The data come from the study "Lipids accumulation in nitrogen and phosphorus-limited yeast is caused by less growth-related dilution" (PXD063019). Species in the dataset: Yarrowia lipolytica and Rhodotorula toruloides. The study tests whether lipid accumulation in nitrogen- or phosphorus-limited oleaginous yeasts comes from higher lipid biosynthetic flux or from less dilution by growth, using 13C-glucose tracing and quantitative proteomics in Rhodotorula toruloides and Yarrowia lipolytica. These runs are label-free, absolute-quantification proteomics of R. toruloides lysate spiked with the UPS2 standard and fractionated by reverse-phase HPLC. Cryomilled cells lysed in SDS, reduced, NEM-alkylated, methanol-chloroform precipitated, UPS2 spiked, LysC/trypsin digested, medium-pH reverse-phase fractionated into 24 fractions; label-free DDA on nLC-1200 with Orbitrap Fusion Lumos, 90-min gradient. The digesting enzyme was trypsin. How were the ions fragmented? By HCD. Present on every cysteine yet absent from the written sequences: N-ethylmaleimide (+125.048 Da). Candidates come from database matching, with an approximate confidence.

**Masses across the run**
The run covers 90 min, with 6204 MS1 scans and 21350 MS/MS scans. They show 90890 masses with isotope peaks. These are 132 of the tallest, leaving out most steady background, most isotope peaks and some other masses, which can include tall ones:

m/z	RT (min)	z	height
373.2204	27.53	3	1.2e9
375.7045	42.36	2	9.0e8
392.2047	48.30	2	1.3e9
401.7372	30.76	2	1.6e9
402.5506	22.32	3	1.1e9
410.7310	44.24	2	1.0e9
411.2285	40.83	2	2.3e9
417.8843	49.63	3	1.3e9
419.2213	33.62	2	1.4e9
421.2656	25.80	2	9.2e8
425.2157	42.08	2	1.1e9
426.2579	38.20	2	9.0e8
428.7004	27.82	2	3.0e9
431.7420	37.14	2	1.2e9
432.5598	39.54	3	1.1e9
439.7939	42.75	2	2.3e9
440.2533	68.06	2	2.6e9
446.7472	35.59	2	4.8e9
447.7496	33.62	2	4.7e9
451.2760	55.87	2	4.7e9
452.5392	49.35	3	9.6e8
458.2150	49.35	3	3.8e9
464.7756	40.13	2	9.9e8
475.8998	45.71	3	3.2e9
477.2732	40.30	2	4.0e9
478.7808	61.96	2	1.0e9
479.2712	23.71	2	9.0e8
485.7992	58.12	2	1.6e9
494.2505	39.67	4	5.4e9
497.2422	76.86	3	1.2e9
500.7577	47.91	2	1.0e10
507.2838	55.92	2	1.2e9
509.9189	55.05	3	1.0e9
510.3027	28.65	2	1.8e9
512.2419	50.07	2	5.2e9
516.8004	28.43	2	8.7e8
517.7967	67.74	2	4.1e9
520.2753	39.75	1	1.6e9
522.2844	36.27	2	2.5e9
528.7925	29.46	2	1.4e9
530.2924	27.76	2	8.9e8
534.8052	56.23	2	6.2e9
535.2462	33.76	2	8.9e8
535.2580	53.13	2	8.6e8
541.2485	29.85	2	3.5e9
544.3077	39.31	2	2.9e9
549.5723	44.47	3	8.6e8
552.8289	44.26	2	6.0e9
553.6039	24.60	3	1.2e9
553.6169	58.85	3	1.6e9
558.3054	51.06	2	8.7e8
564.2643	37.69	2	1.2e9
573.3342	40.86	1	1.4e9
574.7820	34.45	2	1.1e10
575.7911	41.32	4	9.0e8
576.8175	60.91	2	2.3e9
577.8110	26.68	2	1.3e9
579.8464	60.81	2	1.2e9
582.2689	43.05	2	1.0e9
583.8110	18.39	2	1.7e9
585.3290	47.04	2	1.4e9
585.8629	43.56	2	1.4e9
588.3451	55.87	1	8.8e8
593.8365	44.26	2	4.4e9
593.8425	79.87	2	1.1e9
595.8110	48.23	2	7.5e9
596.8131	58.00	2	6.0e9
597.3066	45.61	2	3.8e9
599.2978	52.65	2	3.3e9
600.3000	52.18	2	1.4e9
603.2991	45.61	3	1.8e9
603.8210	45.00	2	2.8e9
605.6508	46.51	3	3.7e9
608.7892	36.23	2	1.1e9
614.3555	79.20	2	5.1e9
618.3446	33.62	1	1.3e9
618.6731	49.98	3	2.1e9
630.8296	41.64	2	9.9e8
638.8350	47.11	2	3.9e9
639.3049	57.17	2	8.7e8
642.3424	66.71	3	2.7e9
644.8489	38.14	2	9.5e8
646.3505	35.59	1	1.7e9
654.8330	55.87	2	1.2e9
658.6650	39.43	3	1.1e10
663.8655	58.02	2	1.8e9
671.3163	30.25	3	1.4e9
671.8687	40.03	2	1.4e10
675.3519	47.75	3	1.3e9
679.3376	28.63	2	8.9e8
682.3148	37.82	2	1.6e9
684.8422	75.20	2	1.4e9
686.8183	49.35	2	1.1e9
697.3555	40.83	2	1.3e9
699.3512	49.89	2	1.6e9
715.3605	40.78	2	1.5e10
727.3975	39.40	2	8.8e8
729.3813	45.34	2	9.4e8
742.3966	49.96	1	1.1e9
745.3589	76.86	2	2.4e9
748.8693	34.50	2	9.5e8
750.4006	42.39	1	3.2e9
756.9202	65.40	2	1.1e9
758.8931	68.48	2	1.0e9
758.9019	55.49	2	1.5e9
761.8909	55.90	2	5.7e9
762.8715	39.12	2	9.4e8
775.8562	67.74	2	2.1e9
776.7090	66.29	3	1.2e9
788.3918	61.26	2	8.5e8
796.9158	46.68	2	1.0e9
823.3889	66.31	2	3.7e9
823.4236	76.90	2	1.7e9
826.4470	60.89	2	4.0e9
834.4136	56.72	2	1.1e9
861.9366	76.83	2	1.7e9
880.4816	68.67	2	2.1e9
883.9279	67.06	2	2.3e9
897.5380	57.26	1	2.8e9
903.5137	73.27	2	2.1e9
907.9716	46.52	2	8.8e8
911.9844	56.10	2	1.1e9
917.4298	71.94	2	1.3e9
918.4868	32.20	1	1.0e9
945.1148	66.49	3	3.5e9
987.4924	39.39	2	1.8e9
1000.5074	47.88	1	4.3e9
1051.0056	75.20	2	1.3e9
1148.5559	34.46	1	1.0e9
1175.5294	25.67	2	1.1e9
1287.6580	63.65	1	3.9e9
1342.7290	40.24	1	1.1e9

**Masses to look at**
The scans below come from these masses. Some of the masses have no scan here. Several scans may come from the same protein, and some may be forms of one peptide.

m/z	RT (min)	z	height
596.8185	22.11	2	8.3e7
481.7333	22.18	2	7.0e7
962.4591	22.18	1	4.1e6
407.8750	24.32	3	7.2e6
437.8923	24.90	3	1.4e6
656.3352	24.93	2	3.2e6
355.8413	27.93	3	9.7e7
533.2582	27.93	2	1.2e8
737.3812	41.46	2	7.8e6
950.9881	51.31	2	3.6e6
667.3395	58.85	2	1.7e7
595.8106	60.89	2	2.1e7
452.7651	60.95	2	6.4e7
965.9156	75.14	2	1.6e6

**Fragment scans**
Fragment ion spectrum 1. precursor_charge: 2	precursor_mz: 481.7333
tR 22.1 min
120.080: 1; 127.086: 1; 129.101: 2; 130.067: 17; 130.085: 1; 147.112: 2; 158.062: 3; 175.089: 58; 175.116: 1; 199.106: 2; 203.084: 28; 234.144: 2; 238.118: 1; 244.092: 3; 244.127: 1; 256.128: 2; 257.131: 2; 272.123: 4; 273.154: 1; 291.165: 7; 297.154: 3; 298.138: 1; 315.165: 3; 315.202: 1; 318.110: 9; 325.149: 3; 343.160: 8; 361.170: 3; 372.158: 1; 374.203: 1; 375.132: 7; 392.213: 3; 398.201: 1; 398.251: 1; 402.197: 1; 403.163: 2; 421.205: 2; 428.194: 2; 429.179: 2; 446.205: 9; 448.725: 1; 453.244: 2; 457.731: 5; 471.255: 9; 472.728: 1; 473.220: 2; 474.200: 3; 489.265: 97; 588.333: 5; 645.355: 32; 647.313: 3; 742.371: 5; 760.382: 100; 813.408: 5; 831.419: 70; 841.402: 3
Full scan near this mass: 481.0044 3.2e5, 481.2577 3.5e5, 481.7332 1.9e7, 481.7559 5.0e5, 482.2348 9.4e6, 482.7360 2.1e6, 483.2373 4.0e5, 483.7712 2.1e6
Match: MADGVPTGSK 0.99
Assignments:
129.101 y1-H2O
130.085 y1-NH3
147.112 y1
175.089 a2
199.106 int. PT
203.084 b2
234.144 y2
238.118 int. PTG-H2O
244.092 int. ADG
256.128 int. PTG
272.123 int. DGV
273.154 y3-H2O
291.165 y3
318.110 b3
343.160 int. ADGV
374.203 y4-H2O
375.132 b4
392.213 y4
446.205 a5
471.255 y5-H2O
472.728 prec-H2O 2+
473.220 prec-NH3 2+
474.200 b5
489.265 y5
588.333 y6
645.355 y7
742.371 y8-H2O
760.382 y8
813.408 y9-H2O
831.419 y9

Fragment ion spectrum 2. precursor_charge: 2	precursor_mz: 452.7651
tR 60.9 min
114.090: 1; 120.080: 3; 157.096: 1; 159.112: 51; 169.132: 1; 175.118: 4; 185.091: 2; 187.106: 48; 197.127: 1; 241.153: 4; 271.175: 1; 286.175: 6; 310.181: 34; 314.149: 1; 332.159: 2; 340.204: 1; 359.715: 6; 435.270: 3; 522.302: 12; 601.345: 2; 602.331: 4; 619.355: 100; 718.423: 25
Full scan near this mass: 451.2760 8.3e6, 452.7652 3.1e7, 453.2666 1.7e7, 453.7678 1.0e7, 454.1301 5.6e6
Match: SVVPSFLR 0.95
Assignments:
120.080 immonium F
157.096 int. PS-CO
159.112 a2
169.132 int. VP-CO
175.118 y1
185.091 int. PS
187.106 b2
197.127 int. VP
271.175 y2-NH3
286.175 b3
310.181 y5 2+
314.149 int. PSF-H2O
332.159 int. PSF
359.715 y6 2+
435.270 y3
522.302 y4
601.345 y5-H2O
602.331 y5-NH3
619.355 y5
718.423 y6

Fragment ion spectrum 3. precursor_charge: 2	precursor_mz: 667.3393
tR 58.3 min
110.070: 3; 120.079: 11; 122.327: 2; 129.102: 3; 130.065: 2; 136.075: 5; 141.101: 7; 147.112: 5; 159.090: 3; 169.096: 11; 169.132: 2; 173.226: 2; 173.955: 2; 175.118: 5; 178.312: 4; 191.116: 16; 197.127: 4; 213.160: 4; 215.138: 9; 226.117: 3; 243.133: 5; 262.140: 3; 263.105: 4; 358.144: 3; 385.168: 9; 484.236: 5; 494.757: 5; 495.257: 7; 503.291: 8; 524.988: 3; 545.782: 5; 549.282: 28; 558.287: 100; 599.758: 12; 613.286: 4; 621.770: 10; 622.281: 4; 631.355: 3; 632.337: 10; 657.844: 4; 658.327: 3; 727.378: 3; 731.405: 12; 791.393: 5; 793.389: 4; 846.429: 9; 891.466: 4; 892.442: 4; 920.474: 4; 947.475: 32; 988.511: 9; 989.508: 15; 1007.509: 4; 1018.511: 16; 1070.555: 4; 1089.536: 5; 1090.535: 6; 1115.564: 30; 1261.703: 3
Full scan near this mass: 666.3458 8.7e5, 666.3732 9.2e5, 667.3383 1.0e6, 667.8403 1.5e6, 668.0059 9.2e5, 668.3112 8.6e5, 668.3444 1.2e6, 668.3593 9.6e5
Match: AFPATDVESAIGR 0.99
Assignments:
120.079 immonium F
141.101 int. PA-CO
169.096 int. PA
175.118 y1
191.116 a2
385.168 int. PATD
484.236 int. PATDV
503.291 y5
549.282 y11-H2O 2+
558.287 y11 2+
632.337 y6
658.327 prec-H2O 2+
731.405 y7
846.429 y8
947.475 y9
1018.511 y10
1115.564 y11

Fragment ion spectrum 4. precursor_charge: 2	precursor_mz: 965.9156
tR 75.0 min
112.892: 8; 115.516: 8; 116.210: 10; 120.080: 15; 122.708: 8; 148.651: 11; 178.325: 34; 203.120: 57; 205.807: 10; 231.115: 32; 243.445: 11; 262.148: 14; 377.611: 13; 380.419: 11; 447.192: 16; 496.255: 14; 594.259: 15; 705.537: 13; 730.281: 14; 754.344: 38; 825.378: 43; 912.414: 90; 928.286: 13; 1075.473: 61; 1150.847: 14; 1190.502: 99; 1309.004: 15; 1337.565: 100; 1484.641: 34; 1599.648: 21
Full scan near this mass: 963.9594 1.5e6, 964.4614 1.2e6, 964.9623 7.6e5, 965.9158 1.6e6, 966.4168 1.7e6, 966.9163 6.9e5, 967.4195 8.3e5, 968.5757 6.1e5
Match: MVTDFFDYSAGNSSFSR 0.99
Assignments:
120.080 immonium F
203.120 a2
231.115 b2
262.148 y2
447.192 b4
496.255 y4
594.259 b5
754.344 y7
825.378 y8
912.414 y9
1075.473 y10
1190.502 y11
1337.565 y12
1484.641 y13
1599.648 y14

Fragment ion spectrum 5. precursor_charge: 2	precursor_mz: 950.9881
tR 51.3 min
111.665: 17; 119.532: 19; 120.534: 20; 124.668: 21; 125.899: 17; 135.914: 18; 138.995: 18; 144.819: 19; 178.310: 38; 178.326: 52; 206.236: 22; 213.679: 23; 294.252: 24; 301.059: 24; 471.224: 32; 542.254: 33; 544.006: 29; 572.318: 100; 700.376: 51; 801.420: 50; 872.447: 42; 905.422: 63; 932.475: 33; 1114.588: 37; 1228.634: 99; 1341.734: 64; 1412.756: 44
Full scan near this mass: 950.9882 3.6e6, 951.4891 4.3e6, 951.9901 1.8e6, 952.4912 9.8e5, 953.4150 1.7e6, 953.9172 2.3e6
Match: SATGATALNELATQPTQAR 0.90
Assignments:
471.224 b6-H2O
542.254 b7-H2O
572.318 y5
700.376 y6
801.420 y7
1114.588 y10
1228.634 y11
1412.756 y13

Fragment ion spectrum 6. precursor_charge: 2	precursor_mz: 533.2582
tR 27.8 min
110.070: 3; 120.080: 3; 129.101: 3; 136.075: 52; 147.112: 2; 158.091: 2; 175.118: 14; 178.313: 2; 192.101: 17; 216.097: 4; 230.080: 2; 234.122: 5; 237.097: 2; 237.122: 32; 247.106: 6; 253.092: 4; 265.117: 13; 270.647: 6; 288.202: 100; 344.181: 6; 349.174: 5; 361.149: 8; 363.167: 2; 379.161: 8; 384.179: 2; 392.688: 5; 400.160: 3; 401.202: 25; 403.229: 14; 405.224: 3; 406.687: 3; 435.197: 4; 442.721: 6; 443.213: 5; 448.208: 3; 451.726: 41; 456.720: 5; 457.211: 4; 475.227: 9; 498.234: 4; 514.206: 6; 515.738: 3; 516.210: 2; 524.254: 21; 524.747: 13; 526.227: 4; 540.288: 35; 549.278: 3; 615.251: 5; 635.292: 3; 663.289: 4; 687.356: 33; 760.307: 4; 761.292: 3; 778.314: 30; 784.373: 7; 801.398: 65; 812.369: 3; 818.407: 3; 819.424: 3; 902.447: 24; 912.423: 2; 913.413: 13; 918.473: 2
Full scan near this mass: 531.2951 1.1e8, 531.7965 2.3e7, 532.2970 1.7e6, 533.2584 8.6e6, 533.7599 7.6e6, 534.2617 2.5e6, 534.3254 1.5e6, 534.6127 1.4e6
Match: YTNFHDIR 0.99
Assignments:
110.070 immonium H
120.080 immonium F
136.075 immonium Y
158.091 y1-NH3
175.118 y1
216.097 int. TN
237.122 a2
247.106 b2-H2O
253.092 int. HD
265.117 b2
270.647 y4 2+
288.202 y2
344.181 y5 2+
361.149 b3-H2O
363.167 int. TNF
379.161 b3
392.688 y6-NH3 2+
400.160 int. FHD
401.202 y6 2+
403.229 y3
442.721 y7-H2O 2+
443.213 y7-NH3 2+
451.726 y7 2+
498.234 a4
514.206 int. NFHD
524.254 prec-H2O 2+
524.747 prec-NH3 2+
526.227 b4
540.288 y4
635.292 a5
663.289 b5
687.356 y5
760.307 b6-H2O
761.292 b6-NH3
778.314 b6
784.373 y6-NH3
801.398 y6
902.447 y7

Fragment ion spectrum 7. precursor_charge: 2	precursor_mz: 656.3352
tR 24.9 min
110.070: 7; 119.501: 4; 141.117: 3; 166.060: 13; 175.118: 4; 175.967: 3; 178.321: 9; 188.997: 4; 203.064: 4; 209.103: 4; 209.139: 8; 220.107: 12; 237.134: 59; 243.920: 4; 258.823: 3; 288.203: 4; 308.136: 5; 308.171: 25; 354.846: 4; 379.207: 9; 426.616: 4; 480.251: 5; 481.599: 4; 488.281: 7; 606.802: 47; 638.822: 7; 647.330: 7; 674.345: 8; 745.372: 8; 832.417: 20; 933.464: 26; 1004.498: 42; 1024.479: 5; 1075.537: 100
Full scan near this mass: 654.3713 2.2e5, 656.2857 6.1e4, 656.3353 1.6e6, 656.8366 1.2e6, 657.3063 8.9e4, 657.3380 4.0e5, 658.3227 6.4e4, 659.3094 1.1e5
Match: VHAATSAADAELR 0.99
Assignments:
110.070 immonium H
175.118 y1
209.103 int. HA
209.139 a2
237.134 b2
288.203 y2
308.171 b3
379.207 b4
480.251 b5
488.281 y4
606.802 y12 2+
647.330 prec-H2O 2+
674.345 y6
745.372 y7
832.417 y8
933.464 y9
1004.498 y10
1024.479 b11
1075.537 y11

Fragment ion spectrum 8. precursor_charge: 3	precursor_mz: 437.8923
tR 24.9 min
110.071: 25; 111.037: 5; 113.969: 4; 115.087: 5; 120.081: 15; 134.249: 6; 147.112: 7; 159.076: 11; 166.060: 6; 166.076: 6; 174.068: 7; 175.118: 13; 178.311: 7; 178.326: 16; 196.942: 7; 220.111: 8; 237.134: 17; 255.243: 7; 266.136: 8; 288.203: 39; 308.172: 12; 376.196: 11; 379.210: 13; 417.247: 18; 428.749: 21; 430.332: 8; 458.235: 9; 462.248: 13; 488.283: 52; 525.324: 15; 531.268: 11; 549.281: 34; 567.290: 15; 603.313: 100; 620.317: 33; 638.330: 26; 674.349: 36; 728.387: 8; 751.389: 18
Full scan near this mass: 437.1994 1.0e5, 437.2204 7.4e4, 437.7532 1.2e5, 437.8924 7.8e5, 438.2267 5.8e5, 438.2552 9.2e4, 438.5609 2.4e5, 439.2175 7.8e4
The same neutral mass as scan 7, at another charge and at about the same time. The peaks in common include scan 7's b2, b3, b4, y1, y2, y4 and y6.
Match: VHAATSAADAELR 0.99
Assignments:
110.071 immonium H
159.076 int. SA
175.118 y1
237.134 b2
288.203 y2
308.172 b3
379.210 b4
417.247 y3
458.235 y9-H2O 2+
462.248 b5-H2O
488.283 y4
549.281 b6-H2O
567.290 b6
603.313 y5
620.317 b7-H2O
638.330 b7
674.349 y6

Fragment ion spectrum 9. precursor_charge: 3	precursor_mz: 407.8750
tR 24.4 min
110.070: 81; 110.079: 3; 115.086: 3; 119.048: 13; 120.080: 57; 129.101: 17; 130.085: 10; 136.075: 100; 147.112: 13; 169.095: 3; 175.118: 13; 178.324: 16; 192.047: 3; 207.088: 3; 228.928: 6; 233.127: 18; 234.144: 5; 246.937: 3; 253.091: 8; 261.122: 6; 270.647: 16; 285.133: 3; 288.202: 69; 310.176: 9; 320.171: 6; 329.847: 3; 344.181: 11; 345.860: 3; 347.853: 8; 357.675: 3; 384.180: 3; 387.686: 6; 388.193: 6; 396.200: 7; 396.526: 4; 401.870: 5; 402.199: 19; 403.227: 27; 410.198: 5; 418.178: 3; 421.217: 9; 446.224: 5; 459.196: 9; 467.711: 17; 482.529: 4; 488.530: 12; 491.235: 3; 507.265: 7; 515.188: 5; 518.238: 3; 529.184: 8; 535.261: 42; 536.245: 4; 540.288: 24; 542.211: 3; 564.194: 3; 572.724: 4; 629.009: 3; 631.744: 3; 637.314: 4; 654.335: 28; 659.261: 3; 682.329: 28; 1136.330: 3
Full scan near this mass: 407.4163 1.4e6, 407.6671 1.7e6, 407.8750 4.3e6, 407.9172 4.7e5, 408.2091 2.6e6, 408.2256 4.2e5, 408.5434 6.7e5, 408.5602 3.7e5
Compared with scan 6, the neutral mass is about 156.10 Da heavier. The peaks in common include that scan's y1, y2, y3, y4, y4 2+ and y5 2+. Shifted by that mass: that scan's b2 to 421.217 (b3 here), b3 to 535.261 (b4 here), b4 to 682.329 (b5 here).
Match: RYTNFHDIR 0.99
Assignments:
110.070 immonium H
120.080 immonium F
136.075 immonium Y
175.118 y1
253.091 int. HD
270.647 y4 2+
285.133 int. FH
288.202 y2
320.171 b2
344.181 y5 2+
401.870 prec-H2O 3+
402.199 prec-NH3 3+
403.227 y3
410.198 b6 2+
421.217 b3
459.196 b7-NH3 2+
467.711 b7 2+
507.265 a4
518.238 b4-NH3
535.261 b4
540.288 y4
654.335 a5
682.329 b5

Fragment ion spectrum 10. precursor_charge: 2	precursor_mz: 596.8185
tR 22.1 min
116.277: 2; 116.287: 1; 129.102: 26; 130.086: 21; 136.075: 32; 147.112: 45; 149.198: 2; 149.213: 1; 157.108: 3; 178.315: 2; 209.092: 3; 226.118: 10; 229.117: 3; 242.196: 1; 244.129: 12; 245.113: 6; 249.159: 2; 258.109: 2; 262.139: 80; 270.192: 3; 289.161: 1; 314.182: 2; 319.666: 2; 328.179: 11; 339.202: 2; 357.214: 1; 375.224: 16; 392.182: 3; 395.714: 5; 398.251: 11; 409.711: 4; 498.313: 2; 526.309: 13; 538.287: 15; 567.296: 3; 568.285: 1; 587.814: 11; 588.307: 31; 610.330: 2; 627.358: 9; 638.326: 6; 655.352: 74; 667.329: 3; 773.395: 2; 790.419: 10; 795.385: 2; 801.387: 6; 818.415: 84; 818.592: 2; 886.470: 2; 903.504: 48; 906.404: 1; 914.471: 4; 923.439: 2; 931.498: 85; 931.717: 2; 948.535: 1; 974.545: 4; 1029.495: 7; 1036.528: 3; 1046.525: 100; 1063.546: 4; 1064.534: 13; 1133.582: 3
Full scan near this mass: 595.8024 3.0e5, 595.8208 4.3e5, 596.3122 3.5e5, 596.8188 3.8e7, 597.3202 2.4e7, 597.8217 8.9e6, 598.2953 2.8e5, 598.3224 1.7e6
Match: RIQQEYIDK 0.99
Assignments:
129.102 y1-H2O
130.086 y1-NH3
136.075 immonium Y
147.112 y1
229.117 int. ID
242.196 a2
244.129 y2-H2O
245.113 y2-NH3
258.109 int. QE
262.139 y2
270.192 b2
319.666 b5-NH3 2+
328.179 b5 2+
357.214 y3-H2O
375.224 y3
392.182 int. YID
398.251 b3
409.711 b6 2+
498.313 a4
526.309 b4
538.287 y4
587.814 prec-H2O 2+
588.307 prec-NH3 2+
627.358 a5
638.326 b5-NH3
655.352 b5
667.329 y5
790.419 a6
795.385 y6
801.387 b6-NH3
818.415 b6
903.504 a7
914.471 b7-NH3
923.439 y7
931.498 b7
1029.495 b8-NH3
1036.528 y8
1046.525 b8

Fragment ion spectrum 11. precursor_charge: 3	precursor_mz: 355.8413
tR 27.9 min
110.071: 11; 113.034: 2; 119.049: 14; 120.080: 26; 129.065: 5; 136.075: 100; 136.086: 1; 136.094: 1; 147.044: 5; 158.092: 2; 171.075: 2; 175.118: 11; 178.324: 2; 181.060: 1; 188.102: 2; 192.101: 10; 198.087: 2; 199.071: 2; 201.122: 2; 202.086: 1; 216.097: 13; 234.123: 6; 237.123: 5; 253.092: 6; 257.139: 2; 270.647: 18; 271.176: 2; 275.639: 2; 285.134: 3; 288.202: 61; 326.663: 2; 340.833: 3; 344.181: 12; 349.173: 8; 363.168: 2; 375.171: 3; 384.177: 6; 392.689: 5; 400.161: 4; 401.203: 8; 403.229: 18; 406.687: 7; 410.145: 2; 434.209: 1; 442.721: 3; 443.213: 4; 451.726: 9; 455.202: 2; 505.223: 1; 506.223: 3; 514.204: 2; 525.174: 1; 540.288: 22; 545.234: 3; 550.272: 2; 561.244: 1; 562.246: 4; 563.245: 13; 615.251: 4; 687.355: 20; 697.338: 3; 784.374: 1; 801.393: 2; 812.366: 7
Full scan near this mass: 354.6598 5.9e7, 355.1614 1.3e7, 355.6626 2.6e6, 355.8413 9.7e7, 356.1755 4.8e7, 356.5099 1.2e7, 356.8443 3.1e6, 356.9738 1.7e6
Same neutral mass as scan 6, at another charge and at about the same time. The peaks in common include scan 6's y3, y4, y4 2+, y5, y5 2+, y6, y6 2+ and y7 2+.
Match: YTNFHDIR 0.99
Assignments:
110.071 immonium H
120.080 immonium F
136.075 immonium Y
136.094 y2-NH3 2+
158.092 y1-NH3
175.118 y1
188.102 int. TN-CO
198.087 int. TN-H2O
216.097 int. TN
237.123 a2
253.092 int. HD
257.139 int. FH-CO
270.647 y4 2+
271.176 y2-NH3
285.134 int. FH
288.202 y2
344.181 y5 2+
363.168 int. TNF
392.689 y6-NH3 2+
400.161 int. FHD
401.203 y6 2+
403.229 y3
442.721 y7-H2O 2+
443.213 y7-NH3 2+
451.726 y7 2+
514.204 int. NFHD
540.288 y4
687.355 y5
784.374 y6-NH3
801.393 y6

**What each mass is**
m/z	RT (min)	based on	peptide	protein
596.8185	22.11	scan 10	RIQQEYIDK	Mitochondrial import inner membrane translocase subunit TIM54 (A0A0K3CEP4)
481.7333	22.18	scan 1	MADGVPTGSK	Mitochondrial import inner membrane translocase subunit TIM54 (A0A0K3CEP4)
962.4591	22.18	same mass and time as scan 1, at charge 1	MADGVPTGSK	Mitochondrial import inner membrane translocase subunit TIM54 (A0A0K3CEP4)
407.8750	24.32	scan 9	RYTNFHDIR	Large ribosomal subunit protein mL44 (A0A0K3CD55)
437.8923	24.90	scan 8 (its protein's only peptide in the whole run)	VHAATSAADAELR	BY PROTMAP: gi|647402938|emb|CDR49126.1| RHTO0S23e01178g1_1 [Rhodosporidium toruloides] (A0A0K3C6B6) (rests on one peptide)
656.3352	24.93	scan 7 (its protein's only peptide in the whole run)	VHAATSAADAELR	BY PROTMAP: gi|647402938|emb|CDR49126.1| RHTO0S23e01178g1_1 [Rhodosporidium toruloides] (A0A0K3C6B6) (rests on one peptide)
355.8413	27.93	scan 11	YTNFHDIR	Large ribosomal subunit protein mL44 (A0A0K3CD55)
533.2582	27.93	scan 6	YTNFHDIR	Large ribosomal subunit protein mL44 (A0A0K3CD55)
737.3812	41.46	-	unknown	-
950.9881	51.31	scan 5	SATGATALNELATQPTQAR	BY PROTMAP: gi|342321222|gb|EGU13157.1| Nucleoporin [Rhodotorula glutinis ATCC 204091] (A0A0K3CK19)
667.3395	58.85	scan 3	AFPATDVESAIGR	BY PROTMAP: gi|342321222|gb|EGU13157.1| Nucleoporin [Rhodotorula glutinis ATCC 204091] (A0A0K3CK19)
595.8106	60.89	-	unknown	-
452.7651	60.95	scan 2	SVVPSFLR	BY PROTMAP: gi|342321222|gb|EGU13157.1| Nucleoporin [Rhodotorula glutinis ATCC 204091] (A0A0K3CK19)
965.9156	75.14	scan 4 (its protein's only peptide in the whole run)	MVTDFFDYSAGNSSFSR	BY PROTMAP: gi|472588505|gb|EMS25977.1| DNA excision repair protein ERCC-5 [Rhodosporidium toruloides NP11] gi|647396297|emb|CDR38339.1| RHTO0S03e08416g1_1 [Rhodosporidium toruloides] (A0A0K3C4T5) (rests on one peptide)

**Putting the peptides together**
- Scans 1 and 10: 2 peptides of Mitochondrial import inner membrane translocase subunit TIM54 (FGENESH: predicted gene_7.435, A0A0K3CEP4). These scans cover residues 82-90 and 430-439 of its 596 residues.
- Scans 2, 3 and 5: 3 peptides of BY PROTMAP: gi|342321222|gb|EGU13157.1| Nucleoporin [Rhodotorula glutinis ATCC 204091] (FGENESH: predicted gene_12.65, A0A0K3CK19). These scans cover residues 828-835, 1086-1104 and 1899-1911 of its 1940 residues.
- Scans 6, 9 and 11: 2 peptides of Large ribosomal subunit protein mL44 (FGENESH: predicted gene_4.149, A0A0K3CD55). These scans cover residues 199-207 of its 510 residues.